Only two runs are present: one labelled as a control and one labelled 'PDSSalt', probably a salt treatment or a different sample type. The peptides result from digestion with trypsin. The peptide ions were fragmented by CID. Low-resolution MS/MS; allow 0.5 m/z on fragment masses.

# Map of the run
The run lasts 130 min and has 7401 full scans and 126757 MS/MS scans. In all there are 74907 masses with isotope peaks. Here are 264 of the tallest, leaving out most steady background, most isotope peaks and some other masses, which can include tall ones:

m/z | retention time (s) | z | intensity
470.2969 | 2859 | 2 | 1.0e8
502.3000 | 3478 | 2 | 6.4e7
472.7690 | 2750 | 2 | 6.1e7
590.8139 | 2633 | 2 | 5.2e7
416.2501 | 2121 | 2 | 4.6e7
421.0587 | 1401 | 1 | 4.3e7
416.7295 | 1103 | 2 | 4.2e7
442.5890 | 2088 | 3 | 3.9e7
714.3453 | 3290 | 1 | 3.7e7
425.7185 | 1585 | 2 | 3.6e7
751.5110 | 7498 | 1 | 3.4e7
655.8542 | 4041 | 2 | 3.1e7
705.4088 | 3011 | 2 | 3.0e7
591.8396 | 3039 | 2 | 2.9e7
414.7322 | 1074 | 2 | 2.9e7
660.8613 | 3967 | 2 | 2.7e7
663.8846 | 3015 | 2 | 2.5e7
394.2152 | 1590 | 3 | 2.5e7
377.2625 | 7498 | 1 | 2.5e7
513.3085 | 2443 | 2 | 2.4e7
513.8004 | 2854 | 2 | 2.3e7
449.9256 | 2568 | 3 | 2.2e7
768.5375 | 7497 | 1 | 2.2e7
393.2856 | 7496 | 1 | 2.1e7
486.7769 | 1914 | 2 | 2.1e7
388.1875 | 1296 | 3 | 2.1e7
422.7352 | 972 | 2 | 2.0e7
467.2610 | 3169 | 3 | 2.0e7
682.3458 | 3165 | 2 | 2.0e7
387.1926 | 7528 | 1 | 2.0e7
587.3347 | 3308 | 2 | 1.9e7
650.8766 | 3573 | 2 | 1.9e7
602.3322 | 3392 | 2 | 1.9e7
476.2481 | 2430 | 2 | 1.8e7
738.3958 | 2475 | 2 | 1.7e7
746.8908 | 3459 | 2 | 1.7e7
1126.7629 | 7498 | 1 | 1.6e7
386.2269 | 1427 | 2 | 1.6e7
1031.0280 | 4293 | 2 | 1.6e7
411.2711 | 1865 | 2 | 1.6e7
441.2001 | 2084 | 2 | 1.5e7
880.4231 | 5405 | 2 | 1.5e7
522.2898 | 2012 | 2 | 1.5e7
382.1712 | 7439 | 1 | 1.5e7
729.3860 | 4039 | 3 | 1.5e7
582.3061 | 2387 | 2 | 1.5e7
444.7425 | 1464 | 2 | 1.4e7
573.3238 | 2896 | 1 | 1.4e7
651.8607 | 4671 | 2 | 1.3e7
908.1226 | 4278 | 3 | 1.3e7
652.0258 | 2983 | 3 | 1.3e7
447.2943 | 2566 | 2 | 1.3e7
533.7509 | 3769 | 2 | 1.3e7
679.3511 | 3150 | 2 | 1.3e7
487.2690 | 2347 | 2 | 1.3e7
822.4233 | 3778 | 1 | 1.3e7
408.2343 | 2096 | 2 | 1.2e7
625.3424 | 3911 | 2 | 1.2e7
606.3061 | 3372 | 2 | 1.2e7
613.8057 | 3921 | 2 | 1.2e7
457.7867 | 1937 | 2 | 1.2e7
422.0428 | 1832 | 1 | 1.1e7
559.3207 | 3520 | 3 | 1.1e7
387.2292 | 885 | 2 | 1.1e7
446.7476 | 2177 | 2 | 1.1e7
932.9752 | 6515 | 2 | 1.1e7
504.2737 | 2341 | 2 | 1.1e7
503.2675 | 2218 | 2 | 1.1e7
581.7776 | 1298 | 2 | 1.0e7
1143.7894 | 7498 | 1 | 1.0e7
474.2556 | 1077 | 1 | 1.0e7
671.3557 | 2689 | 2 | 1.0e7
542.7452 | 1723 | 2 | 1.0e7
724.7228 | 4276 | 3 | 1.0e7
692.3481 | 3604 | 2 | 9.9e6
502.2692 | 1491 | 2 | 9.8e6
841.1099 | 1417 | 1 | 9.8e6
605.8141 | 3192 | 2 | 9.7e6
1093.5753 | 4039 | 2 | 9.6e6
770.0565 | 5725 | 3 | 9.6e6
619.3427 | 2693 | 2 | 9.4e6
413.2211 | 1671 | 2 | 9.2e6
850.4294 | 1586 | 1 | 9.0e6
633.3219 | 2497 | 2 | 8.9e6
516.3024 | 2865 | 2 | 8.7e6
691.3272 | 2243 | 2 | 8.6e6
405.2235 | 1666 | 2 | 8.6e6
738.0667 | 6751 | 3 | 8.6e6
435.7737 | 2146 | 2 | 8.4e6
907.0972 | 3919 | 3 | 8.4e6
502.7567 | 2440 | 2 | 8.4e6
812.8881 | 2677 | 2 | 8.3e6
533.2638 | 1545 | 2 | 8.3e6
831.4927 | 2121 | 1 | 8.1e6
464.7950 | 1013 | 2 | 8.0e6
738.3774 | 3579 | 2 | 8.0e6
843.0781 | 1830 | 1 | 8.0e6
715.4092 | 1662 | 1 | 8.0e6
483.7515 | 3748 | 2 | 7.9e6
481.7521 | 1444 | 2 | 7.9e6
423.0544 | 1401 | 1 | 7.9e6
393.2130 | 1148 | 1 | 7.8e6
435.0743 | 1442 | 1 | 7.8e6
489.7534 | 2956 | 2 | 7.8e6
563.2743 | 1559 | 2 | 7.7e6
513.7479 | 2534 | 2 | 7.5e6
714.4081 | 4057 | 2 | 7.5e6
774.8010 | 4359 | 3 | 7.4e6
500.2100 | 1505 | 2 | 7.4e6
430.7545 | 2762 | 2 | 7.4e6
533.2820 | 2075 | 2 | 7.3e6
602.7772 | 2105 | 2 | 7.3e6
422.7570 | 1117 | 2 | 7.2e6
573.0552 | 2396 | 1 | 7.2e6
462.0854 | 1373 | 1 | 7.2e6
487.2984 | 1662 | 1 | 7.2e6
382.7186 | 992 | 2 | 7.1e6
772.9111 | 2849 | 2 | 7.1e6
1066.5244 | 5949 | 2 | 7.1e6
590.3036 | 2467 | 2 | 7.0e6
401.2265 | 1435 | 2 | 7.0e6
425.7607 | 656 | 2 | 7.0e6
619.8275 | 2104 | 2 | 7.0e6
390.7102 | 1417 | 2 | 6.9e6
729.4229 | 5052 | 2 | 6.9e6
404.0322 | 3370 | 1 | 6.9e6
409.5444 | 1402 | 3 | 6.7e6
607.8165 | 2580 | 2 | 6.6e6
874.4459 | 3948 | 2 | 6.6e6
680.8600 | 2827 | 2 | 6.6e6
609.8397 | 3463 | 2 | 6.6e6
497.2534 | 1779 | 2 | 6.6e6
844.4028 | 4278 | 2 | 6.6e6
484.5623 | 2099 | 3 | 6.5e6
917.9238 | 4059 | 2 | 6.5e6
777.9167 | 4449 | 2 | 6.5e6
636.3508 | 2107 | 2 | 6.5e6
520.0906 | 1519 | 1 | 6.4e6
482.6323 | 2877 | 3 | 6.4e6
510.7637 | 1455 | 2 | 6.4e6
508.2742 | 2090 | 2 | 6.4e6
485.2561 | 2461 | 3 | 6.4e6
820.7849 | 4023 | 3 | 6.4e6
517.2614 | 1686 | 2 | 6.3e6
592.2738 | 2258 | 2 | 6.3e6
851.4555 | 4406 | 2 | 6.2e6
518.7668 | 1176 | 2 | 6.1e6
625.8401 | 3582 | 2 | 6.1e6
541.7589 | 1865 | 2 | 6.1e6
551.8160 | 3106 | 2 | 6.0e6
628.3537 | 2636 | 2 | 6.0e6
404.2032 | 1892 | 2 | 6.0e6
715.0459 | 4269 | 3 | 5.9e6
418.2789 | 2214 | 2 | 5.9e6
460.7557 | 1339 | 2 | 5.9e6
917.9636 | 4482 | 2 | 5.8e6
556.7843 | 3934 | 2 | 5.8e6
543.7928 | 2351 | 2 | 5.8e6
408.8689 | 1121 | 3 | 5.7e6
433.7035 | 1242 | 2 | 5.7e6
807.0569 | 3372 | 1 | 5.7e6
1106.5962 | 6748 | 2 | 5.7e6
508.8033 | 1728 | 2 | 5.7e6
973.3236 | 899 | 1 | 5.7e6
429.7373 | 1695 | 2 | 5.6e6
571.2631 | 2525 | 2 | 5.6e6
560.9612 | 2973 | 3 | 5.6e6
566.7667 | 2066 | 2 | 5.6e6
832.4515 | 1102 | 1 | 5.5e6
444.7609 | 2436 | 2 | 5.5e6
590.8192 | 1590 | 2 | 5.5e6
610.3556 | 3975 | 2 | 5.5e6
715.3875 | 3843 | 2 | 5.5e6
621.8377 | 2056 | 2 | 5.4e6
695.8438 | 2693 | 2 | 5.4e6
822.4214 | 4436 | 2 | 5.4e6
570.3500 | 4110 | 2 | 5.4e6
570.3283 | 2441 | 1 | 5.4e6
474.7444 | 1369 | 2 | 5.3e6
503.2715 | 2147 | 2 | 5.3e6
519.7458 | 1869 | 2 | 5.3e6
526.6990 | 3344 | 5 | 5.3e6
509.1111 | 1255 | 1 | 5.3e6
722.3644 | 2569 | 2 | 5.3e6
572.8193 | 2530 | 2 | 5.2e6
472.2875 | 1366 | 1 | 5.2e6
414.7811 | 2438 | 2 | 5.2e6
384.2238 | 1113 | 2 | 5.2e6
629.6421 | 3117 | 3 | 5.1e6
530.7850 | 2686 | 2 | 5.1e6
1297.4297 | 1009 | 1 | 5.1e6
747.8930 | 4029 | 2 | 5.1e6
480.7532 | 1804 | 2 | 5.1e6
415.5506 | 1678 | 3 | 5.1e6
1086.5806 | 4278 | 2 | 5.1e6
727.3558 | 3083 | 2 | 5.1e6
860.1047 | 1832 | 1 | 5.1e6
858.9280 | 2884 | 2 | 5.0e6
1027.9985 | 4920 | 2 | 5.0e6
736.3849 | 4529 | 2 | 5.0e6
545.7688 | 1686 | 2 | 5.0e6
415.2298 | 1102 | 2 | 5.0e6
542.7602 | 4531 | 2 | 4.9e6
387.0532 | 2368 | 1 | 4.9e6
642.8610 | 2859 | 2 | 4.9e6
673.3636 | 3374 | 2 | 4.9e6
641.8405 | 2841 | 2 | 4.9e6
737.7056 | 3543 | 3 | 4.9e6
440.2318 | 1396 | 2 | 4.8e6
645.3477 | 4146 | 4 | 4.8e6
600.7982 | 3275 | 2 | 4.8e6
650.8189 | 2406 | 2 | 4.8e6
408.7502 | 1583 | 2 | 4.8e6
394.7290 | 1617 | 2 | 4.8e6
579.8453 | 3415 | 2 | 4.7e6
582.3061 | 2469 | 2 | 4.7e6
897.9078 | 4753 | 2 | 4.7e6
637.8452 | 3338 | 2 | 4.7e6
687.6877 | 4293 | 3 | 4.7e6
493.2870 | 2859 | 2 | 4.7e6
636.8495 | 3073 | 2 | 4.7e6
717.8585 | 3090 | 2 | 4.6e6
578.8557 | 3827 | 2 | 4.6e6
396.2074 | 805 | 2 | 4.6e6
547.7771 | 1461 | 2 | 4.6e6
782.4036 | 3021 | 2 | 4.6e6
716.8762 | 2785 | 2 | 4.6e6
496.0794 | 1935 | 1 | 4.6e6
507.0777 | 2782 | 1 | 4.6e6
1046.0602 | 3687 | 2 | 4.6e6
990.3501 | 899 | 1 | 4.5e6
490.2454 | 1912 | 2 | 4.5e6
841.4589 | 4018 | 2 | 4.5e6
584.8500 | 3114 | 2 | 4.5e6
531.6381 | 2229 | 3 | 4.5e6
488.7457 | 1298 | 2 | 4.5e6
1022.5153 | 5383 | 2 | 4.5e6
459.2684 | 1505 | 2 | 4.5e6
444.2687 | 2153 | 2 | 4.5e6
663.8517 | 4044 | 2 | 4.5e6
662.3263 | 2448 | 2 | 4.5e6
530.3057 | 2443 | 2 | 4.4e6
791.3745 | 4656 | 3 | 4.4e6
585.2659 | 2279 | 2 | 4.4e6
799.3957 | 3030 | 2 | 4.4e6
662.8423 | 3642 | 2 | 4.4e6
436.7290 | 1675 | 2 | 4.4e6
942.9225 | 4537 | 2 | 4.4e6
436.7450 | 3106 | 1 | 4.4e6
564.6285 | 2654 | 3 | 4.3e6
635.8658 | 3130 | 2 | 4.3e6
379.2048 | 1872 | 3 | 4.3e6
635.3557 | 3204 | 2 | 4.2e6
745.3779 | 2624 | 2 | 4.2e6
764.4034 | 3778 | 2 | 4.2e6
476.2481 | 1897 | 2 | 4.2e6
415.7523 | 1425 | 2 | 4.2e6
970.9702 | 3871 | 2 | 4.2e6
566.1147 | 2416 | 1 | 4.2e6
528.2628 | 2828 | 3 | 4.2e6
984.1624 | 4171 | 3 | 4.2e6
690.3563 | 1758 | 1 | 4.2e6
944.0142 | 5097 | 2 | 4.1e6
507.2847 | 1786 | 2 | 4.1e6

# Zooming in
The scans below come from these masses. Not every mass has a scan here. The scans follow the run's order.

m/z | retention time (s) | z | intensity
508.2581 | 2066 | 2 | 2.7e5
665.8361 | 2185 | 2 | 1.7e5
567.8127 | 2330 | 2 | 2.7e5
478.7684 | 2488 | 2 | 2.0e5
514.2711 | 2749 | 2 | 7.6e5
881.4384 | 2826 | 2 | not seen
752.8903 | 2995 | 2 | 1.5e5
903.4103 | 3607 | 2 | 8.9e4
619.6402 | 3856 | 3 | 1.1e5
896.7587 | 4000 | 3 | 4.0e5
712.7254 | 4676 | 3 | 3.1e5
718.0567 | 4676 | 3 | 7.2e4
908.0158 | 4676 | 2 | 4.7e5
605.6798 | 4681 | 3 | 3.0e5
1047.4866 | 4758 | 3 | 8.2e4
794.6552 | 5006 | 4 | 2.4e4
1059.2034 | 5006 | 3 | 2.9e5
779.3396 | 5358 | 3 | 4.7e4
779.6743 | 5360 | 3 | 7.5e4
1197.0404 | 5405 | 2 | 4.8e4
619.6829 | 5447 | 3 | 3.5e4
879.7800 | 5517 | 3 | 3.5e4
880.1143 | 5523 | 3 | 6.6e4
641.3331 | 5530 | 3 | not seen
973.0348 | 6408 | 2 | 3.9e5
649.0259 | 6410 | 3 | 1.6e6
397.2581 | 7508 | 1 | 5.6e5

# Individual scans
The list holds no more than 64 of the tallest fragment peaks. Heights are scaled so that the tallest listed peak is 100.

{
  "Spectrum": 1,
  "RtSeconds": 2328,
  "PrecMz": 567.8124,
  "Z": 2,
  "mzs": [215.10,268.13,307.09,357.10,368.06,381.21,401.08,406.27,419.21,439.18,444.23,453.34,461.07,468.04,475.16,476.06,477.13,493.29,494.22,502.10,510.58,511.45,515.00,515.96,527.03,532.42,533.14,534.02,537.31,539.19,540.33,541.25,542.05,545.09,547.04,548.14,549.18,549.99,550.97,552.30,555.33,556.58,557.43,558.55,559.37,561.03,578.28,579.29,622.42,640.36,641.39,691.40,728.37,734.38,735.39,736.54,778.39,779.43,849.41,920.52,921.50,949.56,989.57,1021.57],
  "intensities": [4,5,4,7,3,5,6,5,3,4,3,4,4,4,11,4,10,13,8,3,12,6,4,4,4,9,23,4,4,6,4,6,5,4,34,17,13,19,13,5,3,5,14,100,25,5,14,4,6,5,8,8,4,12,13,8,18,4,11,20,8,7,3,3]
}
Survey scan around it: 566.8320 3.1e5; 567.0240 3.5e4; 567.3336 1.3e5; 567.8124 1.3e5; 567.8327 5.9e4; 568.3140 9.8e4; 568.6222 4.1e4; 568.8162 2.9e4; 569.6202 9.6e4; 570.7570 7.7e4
Proposed peptides: {"LTAASITAVC(cam)K": "99%"}
Fragment matches: 307.09: y2, 406.27: y3, 477.13: y4, 578.28: y5, 691.40: y6, 778.39: y7, 849.41: y8, 920.52: y9, 1021.57: y10, 215.10: b2, 444.23: b5, 557.43: b6, 268.13: b3-H2O, 640.36: b7-H2O, 558.55: precursor-H2O++, 579.29: y5 M+1, 779.43: y7 M+1, 921.50: y9 M+1

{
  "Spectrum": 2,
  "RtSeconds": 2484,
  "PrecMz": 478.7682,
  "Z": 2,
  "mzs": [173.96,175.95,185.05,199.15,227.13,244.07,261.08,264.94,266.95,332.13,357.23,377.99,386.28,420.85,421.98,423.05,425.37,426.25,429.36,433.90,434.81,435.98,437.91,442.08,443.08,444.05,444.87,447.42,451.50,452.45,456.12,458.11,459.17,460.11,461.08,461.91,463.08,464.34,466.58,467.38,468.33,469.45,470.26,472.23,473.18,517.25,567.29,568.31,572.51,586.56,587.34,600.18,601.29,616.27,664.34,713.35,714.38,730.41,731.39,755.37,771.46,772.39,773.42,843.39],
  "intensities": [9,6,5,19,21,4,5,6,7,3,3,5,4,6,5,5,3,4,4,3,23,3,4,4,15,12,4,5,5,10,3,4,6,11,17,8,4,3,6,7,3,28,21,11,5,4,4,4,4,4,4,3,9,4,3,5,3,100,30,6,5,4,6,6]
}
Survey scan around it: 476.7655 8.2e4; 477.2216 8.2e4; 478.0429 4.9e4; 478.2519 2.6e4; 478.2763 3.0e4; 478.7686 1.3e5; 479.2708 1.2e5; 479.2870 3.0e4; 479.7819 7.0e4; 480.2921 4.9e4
Proposed peptides: {"LLEEDLPK": "95%"}
Fragment matches: 244.07: y2, 357.23: y3, 472.23: y4, 601.29: y5, 730.41: y6, 843.39: y7, 227.13: b2, 600.18: b5, 199.15: a2, 731.39: y6 M+1

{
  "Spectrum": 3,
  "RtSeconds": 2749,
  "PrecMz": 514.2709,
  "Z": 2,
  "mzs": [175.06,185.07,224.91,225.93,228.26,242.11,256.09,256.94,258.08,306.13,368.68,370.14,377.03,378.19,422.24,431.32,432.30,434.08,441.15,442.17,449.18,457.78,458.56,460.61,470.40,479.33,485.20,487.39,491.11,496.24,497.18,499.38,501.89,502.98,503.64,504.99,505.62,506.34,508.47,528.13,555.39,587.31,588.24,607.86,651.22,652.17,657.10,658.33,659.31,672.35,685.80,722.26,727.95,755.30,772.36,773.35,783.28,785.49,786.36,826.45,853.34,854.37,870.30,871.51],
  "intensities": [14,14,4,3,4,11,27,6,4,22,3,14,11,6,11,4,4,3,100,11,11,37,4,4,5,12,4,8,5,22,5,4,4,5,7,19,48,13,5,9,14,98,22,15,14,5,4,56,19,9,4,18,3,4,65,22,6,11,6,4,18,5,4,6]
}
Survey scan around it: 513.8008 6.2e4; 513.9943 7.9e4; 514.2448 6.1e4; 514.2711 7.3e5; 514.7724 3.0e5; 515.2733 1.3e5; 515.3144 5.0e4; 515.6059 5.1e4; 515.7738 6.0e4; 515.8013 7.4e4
Proposed peptides: {"(ac)-AAANAPIAMR": "99%"}
Fragment matches: 175.06: y1, 306.13: y2, 377.03: y3, 587.31: y5, 658.33: y6, 772.36: y7, 422.24: y8++, 457.78: y9++, 185.07: b2, 256.09: b3, 370.14: b4, 441.15: b5, 651.22: b7, 722.26: b8, 853.34: b9, 755.30: y7-NH3, 826.45: y8-NH3, 505.62: precursor-H2O++, 442.17: b5 M+1, 588.24: y5 M+1, 652.17: b7 M+1, 659.31: y6 M+1, 773.35: y7 M+1, 854.37: b9 M+1

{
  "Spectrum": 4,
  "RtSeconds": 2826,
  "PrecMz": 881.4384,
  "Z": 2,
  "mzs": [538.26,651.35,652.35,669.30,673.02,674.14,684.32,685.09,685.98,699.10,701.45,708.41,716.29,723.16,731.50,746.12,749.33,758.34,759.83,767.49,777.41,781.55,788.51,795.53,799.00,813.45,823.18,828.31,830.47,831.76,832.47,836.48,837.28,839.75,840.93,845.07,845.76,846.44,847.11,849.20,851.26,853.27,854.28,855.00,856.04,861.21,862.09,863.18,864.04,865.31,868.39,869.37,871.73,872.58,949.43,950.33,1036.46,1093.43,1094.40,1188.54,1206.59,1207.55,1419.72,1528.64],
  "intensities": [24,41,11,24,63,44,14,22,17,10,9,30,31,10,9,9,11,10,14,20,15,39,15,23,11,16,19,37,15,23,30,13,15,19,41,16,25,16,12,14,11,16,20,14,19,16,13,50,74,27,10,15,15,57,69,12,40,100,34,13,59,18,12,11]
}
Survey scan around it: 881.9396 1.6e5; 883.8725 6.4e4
Proposed peptides: {"TVAAGGVLGSPETC(cam)DLSK": "99%"}
Fragment matches: 949.43: y8, 1036.46: y9, 1093.43: y10, 1206.59: y11, 1419.72: y14, 746.12: y15++, 781.55: y16++, 669.30: b8, 813.45: b10, 1528.64: b16, 1188.54: y11-H2O, 538.26: b7-H2O, 651.35: b8-H2O, 708.41: b9-H2O, 795.53: b10-H2O, 872.58: precursor-H2O++, 652.35: b8-H2O M+1, 950.33: y8 M+1, 1094.40: y10 M+1, 1207.55: y11 M+1

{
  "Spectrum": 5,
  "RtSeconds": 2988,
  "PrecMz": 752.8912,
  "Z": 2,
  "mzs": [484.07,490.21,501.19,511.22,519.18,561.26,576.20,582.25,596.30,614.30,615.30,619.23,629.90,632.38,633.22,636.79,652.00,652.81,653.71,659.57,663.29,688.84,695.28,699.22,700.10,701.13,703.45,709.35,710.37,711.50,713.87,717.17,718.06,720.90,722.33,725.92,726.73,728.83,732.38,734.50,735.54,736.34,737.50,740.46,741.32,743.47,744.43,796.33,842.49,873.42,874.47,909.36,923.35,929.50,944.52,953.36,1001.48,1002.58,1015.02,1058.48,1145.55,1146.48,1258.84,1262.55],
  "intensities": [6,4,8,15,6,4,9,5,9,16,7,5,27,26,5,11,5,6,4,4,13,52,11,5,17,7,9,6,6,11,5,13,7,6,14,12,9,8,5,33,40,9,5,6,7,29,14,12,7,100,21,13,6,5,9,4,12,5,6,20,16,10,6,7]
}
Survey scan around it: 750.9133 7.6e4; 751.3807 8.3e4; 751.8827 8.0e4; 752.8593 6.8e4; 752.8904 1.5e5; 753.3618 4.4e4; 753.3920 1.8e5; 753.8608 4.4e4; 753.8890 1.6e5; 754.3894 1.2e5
Proposed peptides: {"FVLSGGAPLSGDTQR": "99%"}
Fragment matches: 519.18: y4, 576.20: y5, 663.29: y6, 873.42: y8, 944.52: y9, 1001.48: y10, 1058.48: y11, 1145.55: y12, 629.90: y13++, 561.26: b6, 632.38: b7, 842.49: b9, 929.50: b10, 614.30: b7-H2O, 501.19: y4-H2O or y10++, 615.30: b7-H2O M+1, 633.22: b7 M+1, 874.47: y8 M+1, 1002.58: y10 M+1, 1146.48: y12 M+1

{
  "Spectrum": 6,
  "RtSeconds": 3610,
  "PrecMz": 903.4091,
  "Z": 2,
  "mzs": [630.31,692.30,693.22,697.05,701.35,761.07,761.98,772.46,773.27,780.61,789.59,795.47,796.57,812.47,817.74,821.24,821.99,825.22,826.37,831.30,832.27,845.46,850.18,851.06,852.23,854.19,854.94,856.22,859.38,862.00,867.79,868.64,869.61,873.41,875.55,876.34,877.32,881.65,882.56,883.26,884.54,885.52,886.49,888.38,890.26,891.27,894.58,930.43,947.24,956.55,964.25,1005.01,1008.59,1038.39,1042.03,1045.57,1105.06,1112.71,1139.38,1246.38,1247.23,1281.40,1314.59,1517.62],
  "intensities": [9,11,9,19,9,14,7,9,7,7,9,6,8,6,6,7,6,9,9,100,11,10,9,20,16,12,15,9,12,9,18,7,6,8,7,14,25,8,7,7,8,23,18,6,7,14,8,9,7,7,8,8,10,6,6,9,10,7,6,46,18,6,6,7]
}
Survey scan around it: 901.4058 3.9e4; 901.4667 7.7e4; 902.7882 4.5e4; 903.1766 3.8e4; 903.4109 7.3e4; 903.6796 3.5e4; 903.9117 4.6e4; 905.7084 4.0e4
Proposed peptides: {"DTNDSDLDASAADLINR": "90%"}
Fragment matches: 630.31: y5, 701.35: y6, 772.46: y7, 859.38: y8, 930.43: y9, 1045.57: y10, 795.47: y15++, 761.07: b7, 876.34: b8, 947.24: b9, 1517.62: b15, 894.58: precursor-H2O++, 761.98: b7 M+1

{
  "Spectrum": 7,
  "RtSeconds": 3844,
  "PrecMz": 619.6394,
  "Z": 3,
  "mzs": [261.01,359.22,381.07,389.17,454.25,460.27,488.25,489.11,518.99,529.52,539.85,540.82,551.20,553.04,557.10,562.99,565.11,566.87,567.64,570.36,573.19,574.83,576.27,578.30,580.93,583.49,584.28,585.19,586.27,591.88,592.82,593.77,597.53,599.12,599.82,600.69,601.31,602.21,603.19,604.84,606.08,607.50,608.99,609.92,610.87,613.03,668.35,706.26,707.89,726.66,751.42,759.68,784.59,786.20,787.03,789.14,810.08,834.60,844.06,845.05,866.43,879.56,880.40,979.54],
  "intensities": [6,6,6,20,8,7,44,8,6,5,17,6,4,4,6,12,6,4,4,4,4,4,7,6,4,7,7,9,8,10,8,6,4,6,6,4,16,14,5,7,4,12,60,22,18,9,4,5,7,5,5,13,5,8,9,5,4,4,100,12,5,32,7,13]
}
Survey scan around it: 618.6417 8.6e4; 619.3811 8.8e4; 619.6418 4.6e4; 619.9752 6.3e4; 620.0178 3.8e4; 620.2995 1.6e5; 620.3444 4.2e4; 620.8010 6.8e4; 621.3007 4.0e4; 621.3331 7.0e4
Proposed peptides: {"VADC(cam)SALEELTVDLGHK": "90%"}
Fragment matches: 454.25: y4, 668.35: y6, 844.06: y15++, 562.99: y15+++, 879.56: y16++, 488.25: b9++, 751.42: y7-H2O

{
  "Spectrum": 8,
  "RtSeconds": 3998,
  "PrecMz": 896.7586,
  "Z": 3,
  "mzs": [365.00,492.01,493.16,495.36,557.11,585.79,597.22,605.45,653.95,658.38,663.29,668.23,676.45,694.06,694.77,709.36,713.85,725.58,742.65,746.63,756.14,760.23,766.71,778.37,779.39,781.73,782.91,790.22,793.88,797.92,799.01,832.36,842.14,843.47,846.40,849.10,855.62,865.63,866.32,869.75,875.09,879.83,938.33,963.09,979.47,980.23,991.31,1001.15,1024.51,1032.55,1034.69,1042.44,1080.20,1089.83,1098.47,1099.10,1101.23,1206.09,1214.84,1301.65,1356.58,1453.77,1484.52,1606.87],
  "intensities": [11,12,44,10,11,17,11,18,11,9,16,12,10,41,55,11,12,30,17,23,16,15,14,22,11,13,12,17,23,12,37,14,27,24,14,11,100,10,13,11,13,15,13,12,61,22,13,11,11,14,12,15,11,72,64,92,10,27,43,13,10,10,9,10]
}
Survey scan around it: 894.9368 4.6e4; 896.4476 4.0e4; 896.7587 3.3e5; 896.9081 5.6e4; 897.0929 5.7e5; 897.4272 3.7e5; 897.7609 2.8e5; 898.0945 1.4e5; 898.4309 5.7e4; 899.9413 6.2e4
Proposed peptides: {"LLHEC(cam)GLPAEDVDFINSDGITMNK": "99%"}
Fragment matches: 493.16: y4, 663.29: y6, 778.37: y7, 979.47: y9, 1453.77: y13, 991.31: b9, 668.23: b12++, 725.58: b13++, 799.01: b14++, 855.62: b15++, 1042.44: b19++, 1214.84: b22++, 846.40: b15-H2O++, 1098.47: y20++ or b20++, 779.39: y7 M+1

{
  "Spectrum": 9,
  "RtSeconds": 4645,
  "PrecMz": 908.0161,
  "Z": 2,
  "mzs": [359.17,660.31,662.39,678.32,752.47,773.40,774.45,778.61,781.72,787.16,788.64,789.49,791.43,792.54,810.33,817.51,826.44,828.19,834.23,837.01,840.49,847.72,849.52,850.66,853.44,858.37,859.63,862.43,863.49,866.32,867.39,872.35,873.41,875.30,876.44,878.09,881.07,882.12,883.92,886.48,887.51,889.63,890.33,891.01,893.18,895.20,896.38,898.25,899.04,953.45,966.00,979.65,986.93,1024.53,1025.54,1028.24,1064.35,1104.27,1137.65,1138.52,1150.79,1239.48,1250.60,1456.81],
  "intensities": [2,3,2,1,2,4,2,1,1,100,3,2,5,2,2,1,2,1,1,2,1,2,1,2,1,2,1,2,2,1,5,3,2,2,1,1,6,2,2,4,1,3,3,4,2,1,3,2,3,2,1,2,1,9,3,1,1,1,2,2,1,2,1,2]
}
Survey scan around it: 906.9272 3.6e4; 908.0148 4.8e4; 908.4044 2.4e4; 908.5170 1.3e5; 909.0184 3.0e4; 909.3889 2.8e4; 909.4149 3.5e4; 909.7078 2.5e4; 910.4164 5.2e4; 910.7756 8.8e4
Proposed peptides: {"EIPPQLILPDNILPDK": "90%"}
Fragment matches: 359.17: y3, 1024.53: y9, 1137.65: y10, 787.16: y14++, 791.43: b7, 1456.81: b13, 660.31: b6-H2O, 773.40: b7-H2O, 886.48: b8-H2O, 899.04: precursor-H2O++, 792.54: b7 M+1, 1025.54: y9 M+1, 1138.52: y10 M+1

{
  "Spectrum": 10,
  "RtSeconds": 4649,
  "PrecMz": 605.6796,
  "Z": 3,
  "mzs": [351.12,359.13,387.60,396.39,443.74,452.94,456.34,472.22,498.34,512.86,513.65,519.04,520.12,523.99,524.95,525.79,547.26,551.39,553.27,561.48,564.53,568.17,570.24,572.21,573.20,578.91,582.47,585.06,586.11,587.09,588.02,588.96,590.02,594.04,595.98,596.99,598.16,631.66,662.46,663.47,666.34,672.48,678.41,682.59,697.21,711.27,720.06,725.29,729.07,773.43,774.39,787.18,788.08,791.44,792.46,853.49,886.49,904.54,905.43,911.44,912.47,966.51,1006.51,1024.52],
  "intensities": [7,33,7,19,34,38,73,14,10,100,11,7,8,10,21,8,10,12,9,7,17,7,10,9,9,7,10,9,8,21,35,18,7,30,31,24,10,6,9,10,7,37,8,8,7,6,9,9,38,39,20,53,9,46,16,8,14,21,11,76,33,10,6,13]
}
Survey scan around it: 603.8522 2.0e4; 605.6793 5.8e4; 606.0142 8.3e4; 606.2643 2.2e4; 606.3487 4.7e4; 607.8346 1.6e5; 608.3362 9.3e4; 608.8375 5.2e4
Same neutral mass as scan 9, in a different charge state and at about the same time. Shared peaks include that scan's b7, y3, y9 and y14++.
Proposed peptides: {"EIPPQLILPDNILPDK": "90%"}
Fragment matches: 359.13: y3, 472.22: y4, 911.44: y8, 456.34: y8++, 1024.52: y9, 512.86: y9++, 787.18: y14++, 678.41: b6, 791.44: b7, 904.54: b8, 452.94: b8++, 672.48: b12++, 729.07: b13++, 1006.51: y9-H2O, 547.26: b5-H2O, 773.43: b7-H2O, 886.49: b8-H2O, 443.74: b8-H2O++, 663.47: b12-H2O++, 720.06: b13-H2O++, 792.46: b7 M+1, 905.43: b8 M+1, 912.47: y8 M+1

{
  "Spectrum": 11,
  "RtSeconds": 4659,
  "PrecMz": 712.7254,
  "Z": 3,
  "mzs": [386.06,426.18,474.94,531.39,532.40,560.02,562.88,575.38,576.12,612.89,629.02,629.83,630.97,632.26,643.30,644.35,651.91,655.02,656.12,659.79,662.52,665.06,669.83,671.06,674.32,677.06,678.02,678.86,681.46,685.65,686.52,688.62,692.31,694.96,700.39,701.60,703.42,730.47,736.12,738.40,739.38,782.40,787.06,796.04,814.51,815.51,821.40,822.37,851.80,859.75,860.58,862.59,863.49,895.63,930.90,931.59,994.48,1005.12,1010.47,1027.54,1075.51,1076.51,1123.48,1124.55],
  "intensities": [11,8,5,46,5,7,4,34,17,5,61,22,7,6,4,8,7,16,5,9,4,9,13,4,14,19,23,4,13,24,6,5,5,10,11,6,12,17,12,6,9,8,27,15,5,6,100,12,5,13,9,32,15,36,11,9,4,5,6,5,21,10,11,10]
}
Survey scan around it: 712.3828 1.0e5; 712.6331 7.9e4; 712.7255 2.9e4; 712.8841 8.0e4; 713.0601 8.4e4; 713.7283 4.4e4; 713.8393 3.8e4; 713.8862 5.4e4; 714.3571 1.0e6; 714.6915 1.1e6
Proposed peptides: {"GAFAAQMIDLGLPHIVQNLK": "99%"}
Fragment matches: 474.94: y8++, 560.02: y10++, 674.32: y12++, 730.47: y13++, 796.04: y14++, 895.63: y16++, 1075.51: b11, 643.30: b13++, 531.39: y9++ or y14+++, 1076.51: b11 M+1

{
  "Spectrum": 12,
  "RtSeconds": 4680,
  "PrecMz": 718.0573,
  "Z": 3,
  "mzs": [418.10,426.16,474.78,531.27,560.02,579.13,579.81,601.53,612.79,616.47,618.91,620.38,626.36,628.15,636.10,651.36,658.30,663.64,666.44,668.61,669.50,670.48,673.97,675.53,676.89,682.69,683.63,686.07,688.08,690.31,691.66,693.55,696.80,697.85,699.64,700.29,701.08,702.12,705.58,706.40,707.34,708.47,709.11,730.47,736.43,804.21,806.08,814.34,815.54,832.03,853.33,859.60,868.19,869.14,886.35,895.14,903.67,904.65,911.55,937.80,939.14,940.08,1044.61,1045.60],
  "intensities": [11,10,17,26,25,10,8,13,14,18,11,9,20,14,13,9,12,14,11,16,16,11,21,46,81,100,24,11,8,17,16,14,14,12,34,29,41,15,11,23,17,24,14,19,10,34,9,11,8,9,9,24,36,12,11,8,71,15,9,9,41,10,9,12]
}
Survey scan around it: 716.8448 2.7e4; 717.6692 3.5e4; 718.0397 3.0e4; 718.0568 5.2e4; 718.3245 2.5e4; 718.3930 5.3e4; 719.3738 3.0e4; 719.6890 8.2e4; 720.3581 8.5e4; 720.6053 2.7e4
Relative to scan 11, this peptide measures about 16.00 Da heavier. The peaks in common include that scan's y10++, y12++ and y13++. Shifted by that mass, divided by the ion's charge: that scan's b13++ to 651.36, y14++ to 804.21, y16++ to 903.67.
Proposed peptides: {"GAFAAQM(ox)IDLGLPHIVQNLK": "99%"}
Fragment matches: 601.53: y5, 560.02: y10++, 616.47: y11++, 673.97: y12++, 730.47: y13++, 804.21: y14++, 868.19: y15++, 903.67: y16++, 939.14: y17++, 675.53: y18+++, 418.10: b5, 651.36: b13++

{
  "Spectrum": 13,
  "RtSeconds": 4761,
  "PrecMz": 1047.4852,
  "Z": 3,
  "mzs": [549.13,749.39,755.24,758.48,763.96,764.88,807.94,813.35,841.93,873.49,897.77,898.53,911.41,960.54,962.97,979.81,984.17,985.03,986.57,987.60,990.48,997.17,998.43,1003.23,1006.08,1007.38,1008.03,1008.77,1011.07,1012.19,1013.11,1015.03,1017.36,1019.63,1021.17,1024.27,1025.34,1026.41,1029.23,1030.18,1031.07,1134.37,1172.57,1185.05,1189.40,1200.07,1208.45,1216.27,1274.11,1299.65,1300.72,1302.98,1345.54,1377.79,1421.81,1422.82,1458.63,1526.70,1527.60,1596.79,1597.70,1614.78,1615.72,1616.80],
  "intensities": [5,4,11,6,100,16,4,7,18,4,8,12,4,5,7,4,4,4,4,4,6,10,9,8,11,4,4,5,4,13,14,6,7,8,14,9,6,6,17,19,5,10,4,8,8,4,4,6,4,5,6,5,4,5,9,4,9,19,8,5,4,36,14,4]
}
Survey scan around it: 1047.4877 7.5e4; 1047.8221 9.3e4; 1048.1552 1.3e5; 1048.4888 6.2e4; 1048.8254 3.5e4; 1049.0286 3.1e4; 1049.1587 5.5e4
Proposed peptides: {"NAISSADITDEVELGVPGEAFNFSQC(cam)QNK": "99%"}
Fragment matches: 549.13: y4, 911.41: y7, 1172.57: y9, 1526.70: y13, 813.35: y14++, 841.93: y15++, 898.53: y16++, 962.97: y17++, 1134.37: y20++, 1185.05: y21++, 1421.81: y26++, 873.49: b9, 1345.54: b13, 1458.63: b14, 758.48: b15++, 1614.78: b16, 807.94: b16++, 1007.38: y8-H2O, 755.24: b8-NH3, 749.39: b15-H2O++, 1596.79: b16-H2O, 763.96: y13++ or y6, 1527.60: y13 M+1, 1597.70: b16-H2O M+1, 1615.72: b16 M+1

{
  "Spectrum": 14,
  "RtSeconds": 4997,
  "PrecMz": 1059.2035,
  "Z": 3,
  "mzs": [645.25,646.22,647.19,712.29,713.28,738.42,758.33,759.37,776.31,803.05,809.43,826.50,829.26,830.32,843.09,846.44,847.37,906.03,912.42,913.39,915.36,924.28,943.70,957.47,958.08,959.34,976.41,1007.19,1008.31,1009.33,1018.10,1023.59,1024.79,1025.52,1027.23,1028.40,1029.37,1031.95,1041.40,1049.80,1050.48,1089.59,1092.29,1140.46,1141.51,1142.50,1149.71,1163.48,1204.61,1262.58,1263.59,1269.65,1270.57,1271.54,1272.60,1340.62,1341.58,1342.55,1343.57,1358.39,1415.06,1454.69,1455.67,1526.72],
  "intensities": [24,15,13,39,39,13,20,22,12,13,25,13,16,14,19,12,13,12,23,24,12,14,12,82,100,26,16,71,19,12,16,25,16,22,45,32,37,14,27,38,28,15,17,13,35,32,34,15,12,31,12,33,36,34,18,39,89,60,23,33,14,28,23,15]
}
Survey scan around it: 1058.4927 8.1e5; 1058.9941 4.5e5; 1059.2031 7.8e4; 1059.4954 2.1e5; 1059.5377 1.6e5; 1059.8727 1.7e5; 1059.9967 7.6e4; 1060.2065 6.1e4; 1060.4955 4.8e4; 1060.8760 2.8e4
Proposed peptides: {"YAIIC(cam)QEN(deam)GLVPIVEPEILVDGPHDIDR": "85%", "another sequence or form": "15%"}
Fragment matches: 809.43: y7, 924.28: y8, 1023.59: y9, 738.42: y13++, 803.05: y14++, 957.47: y17++, 1007.19: y18++, 1092.29: y20++, 1149.71: y21++, 1358.39: y24++, 906.03: y24+++, 1415.06: y25++, 943.70: y25+++, 1050.48: b9, 1163.48: b10, 1262.58: b11, 976.41: b8-NH3, 1454.69: b13-H2O, 1024.79: y9 M+1, 1263.59: b11 M+1, 1455.67: b13-H2O M+1

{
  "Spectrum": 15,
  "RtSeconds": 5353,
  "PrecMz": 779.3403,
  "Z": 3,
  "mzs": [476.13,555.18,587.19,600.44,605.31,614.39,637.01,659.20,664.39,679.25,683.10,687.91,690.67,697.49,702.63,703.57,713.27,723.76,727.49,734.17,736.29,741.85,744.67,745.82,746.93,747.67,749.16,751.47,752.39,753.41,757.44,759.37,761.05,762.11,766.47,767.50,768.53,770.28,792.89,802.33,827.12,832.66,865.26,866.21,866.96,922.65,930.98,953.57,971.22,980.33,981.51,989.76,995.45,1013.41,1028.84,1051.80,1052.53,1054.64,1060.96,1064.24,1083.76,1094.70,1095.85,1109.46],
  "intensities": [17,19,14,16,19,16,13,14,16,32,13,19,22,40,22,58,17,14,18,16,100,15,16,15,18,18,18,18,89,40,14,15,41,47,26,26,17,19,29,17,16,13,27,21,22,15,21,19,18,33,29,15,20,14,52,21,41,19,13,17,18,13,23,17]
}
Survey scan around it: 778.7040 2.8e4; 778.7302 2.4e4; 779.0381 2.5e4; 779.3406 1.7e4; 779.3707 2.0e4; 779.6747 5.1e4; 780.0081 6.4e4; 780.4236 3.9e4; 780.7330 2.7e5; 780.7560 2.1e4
Proposed peptides: {"MQEHFEDFYEDIFEELSK": "99%"}
Fragment matches: 476.13: y4, 605.31: y5, 752.39: y6, 865.26: y7, 980.33: y8, 1109.46: y9, 555.18: y9++, 637.01: y10++, 802.33: b6, 1064.24: b8, 614.39: b9++, 679.25: b10++, 736.29: b11++, 792.89: b12++, 930.98: b14++, 995.45: b15++, 1051.80: b16++, 753.41: y6 M+1

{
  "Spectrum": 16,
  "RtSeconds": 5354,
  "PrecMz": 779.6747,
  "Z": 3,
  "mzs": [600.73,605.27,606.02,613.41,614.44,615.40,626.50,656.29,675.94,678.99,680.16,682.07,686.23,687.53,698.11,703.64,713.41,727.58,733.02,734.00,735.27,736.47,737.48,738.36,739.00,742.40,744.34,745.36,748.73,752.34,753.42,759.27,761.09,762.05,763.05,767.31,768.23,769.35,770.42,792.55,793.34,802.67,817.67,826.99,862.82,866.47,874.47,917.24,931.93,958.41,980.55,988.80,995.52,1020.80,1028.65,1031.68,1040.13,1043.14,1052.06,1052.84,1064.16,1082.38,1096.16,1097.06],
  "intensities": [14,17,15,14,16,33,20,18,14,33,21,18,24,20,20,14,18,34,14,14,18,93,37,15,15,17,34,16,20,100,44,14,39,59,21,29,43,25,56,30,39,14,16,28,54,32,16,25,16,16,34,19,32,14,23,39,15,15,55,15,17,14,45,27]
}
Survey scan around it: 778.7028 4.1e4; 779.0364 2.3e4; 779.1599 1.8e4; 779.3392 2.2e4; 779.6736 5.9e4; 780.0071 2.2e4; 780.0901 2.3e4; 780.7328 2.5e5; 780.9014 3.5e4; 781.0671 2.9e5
Proposed peptides: {"MQEHFEDFYEDIFEELSK with an M+1 precursor": "99%"}
Fragment matches: 605.27: y5, 752.34: y6, 980.55: y8, 768.23: y12++, 917.24: b7, 614.44: b9++, 678.99: b10++, 736.47: b11++, 866.47: b13++, 995.52: b15++, 1052.06: b16++, 656.29: b5-NH3, 753.42: y6 M+1

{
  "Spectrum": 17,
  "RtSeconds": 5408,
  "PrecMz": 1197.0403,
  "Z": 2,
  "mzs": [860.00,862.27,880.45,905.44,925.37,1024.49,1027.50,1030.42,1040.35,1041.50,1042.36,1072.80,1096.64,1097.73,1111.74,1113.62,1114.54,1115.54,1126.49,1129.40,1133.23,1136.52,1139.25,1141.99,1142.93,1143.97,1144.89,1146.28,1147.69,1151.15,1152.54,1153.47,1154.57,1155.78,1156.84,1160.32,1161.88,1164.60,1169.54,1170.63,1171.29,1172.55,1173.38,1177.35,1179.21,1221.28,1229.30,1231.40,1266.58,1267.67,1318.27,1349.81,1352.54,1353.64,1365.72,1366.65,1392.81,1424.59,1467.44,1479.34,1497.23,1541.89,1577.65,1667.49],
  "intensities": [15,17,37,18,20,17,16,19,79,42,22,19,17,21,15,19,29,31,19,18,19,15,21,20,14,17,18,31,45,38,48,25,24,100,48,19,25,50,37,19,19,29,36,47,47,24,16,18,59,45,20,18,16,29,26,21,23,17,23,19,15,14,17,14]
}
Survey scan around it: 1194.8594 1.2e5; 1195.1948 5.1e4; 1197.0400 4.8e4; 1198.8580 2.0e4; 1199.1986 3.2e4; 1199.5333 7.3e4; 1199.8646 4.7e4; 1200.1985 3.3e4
Proposed peptides: {"EVEEYDDFVLLDLEEEYSR with an M+1 precursor": "85%", "another sequence or form": "15%"}
Fragment matches: 925.37: y7, 1040.35: y8, 1266.58: y10, 1365.72: y11, 880.45: b7, 1027.50: b8, 1126.49: b9, 1352.54: b11, 1467.44: b12, 1136.52: y9-NH3, 862.27: b7-H2O, 1041.50: y8 M+1, 1267.67: y10 M+1, 1366.65: y11 M+1

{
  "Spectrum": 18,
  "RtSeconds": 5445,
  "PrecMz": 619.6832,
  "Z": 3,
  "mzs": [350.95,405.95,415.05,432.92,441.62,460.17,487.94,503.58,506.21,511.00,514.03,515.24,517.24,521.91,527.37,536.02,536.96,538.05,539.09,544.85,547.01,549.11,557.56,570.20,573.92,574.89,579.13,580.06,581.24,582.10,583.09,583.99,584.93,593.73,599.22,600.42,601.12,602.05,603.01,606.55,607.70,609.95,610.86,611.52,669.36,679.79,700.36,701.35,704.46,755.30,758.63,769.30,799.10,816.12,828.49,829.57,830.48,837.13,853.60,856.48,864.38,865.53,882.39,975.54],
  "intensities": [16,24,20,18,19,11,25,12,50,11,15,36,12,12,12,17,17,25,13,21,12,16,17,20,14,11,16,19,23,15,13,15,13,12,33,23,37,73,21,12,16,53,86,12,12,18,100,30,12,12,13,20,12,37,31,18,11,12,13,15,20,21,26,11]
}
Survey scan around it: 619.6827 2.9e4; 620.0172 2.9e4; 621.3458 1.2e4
Proposed peptides: {"EPPQFVALFQPMVILK": "99%"}
Fragment matches: 700.36: y6, 828.49: y7, 975.54: y8, 544.85: y9++, 816.12: y14++, 599.22: b5, 769.30: b7, 882.39: b8, 515.24: b9++, 581.24: b5-H2O, 506.21: b9-H2O++, 864.38: y15++ or b8-H2O, 701.35: y6 M+1, 829.57: y7 M+1

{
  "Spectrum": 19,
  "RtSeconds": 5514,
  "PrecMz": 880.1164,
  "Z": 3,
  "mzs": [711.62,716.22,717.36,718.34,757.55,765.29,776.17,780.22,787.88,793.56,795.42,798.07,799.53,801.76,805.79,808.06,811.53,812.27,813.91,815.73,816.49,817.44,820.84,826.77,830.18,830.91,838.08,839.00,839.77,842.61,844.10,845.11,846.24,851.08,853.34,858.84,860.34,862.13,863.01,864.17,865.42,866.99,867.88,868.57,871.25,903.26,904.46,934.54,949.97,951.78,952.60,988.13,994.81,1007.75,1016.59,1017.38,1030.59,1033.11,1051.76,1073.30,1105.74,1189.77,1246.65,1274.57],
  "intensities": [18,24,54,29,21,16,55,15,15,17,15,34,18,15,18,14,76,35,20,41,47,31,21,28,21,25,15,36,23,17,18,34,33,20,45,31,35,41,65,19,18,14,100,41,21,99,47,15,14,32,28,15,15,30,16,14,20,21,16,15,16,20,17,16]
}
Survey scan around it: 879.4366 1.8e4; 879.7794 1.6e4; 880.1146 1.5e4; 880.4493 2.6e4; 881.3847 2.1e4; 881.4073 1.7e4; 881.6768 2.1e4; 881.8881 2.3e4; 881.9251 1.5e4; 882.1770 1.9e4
Proposed peptides: {"FIETAGDNEALLFEALSVNDEVLK with an M+1 precursor": "90%"}
Fragment matches: 717.36: y6, 816.49: y7, 903.26: y8, 1016.59: y9, 795.42: y14++, 830.91: y15++, 1274.57: b12, 711.62: b13++, 776.17: b14++, 811.53: b15++, 867.88: b16++, 718.34: y6 M+1, 817.44: y7 M+1, 904.46: y8 M+1

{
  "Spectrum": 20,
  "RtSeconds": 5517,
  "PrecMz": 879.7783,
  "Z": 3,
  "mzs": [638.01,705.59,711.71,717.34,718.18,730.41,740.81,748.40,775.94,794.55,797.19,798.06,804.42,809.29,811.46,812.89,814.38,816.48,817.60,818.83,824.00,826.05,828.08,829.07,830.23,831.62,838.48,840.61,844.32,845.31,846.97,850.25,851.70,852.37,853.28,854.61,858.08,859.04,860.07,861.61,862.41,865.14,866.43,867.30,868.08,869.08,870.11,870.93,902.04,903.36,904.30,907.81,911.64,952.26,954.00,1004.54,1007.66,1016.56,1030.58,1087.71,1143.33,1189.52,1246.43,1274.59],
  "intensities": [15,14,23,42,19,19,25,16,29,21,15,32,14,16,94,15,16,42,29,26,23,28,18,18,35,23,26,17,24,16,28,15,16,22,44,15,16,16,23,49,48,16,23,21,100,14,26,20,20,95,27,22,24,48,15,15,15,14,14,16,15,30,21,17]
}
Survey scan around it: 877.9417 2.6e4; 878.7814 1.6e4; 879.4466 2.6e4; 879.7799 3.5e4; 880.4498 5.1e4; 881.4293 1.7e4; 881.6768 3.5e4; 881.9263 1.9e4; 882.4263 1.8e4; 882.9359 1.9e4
Proposed peptides: {"FIETAGDNEALLFEALSVNDEVLK": "90%"}
Fragment matches: 717.34: y6, 816.48: y7, 903.36: y8, 1016.56: y9, 1087.71: y10, 1274.59: b12, 638.01: b12++, 775.94: b14++, 811.46: b15++, 868.08: b16++, 911.64: b17++, 952.26: y17++ or b18-H2O++, 1189.52: b22++ or y22++, 718.18: y6 M+1, 817.60: y7 M+1, 904.30: y8 M+1

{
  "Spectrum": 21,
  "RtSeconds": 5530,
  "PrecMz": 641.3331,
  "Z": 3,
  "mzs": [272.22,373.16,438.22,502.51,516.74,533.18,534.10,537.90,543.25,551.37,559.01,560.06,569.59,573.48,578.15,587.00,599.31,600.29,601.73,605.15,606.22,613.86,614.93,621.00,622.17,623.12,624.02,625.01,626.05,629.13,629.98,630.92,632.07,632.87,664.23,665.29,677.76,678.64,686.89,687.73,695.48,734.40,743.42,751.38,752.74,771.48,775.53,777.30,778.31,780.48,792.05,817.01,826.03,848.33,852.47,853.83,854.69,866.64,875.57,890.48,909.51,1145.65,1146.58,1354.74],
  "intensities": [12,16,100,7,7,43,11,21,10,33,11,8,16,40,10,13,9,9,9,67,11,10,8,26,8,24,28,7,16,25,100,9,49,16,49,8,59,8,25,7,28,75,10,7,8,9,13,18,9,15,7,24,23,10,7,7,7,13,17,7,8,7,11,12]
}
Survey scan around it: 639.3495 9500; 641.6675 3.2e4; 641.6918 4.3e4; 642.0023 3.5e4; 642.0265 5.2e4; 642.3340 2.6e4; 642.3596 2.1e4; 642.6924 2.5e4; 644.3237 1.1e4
Proposed peptides: {"ATVFATDAILAALMC(cam)TPR": "99%"}
Fragment matches: 373.16: y3, 533.18: y4, 664.23: y5, 848.33: y7, 516.74: y9++, 752.74: y14++, 875.57: y16++, 890.48: b9, 502.51: b10++, 537.90: b11++, 629.98: b13++, 695.48: b14++, 775.53: b15++, 743.42: y14-H2O++, 621.00: b13-H2O++, 272.22: y2 or b3, 573.48: y10++ or b12++, 777.30: y6 or b8, 817.01: b16-H2O++ or y15-H2O++, 826.03: y15++ or b16++, 534.10: y4 M+1, 665.29: y5 M+1

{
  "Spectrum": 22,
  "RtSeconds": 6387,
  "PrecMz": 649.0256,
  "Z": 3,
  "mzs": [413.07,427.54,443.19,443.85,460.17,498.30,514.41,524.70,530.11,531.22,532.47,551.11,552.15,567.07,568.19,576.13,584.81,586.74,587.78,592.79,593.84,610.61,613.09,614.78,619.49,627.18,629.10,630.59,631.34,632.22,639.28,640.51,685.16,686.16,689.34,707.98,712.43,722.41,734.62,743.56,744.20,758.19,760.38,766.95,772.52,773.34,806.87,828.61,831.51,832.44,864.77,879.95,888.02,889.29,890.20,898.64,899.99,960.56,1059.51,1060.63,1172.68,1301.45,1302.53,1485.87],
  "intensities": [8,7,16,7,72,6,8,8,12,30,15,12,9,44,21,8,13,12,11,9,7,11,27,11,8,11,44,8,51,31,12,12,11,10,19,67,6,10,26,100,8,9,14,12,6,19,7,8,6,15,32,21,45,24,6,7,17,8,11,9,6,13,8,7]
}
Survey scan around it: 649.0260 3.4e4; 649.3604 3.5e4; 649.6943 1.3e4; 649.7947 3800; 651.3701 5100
Proposed peptides: {"AVLEYLAAEVLELAGNAAK": "99%"}
Fragment matches: 460.17: y5, 531.22: y6, 773.34: y8, 443.85: y9++, 629.10: y13++, 766.95: y15++, 888.02: y17++, 413.07: b4, 576.13: b5, 689.34: b6, 760.38: b7, 960.56: b9, 1059.51: b10, 530.11: b10++, 1172.68: b11, 586.74: b11++, 707.98: b13++, 1485.87: b14, 743.56: b14++, 864.77: b17++, 899.99: b18++, 443.19: y5-NH3

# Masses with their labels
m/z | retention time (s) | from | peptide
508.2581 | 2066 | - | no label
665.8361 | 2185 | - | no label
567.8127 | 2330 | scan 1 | LTAASITAVC(cam)K
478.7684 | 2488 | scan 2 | LLEEDLPK
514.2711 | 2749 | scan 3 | (ac)-AAANAPIAMR
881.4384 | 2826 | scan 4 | TVAAGGVLGSPETC(cam)DLSK
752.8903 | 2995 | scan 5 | FVLSGGAPLSGDTQR
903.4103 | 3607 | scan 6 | DTNDSDLDASAADLINR
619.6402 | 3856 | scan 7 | VADC(cam)SALEELTVDLGHK
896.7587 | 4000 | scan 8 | LLHEC(cam)GLPAEDVDFINSDGITMNK
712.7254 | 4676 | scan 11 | GAFAAQMIDLGLPHIVQNLK
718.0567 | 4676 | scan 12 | GAFAAQM(ox)IDLGLPHIVQNLK
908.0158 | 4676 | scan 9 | EIPPQLILPDNILPDK
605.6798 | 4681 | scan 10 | EIPPQLILPDNILPDK
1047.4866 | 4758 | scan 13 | NAISSADITDEVELGVPGEAFNFSQC(cam)QNK
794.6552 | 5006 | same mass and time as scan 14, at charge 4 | YAIIC(cam)QEN(deam)GLVPIVEPEILVDGPHDIDR
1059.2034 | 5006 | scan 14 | YAIIC(cam)QEN(deam)GLVPIVEPEILVDGPHDIDR
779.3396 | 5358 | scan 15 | MQEHFEDFYEDIFEELSK
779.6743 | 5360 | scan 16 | MQEHFEDFYEDIFEELSK with an M+1 precursor
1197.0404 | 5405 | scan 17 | EVEEYDDFVLLDLEEEYSR with an M+1 precursor
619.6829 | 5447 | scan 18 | EPPQFVALFQPMVILK
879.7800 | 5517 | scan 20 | FIETAGDNEALLFEALSVNDEVLK
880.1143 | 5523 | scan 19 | FIETAGDNEALLFEALSVNDEVLK with an M+1 precursor
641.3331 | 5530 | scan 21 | ATVFATDAILAALMC(cam)TPR
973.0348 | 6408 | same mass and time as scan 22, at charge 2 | AVLEYLAAEVLELAGNAAK
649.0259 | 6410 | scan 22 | AVLEYLAAEVLELAGNAAK
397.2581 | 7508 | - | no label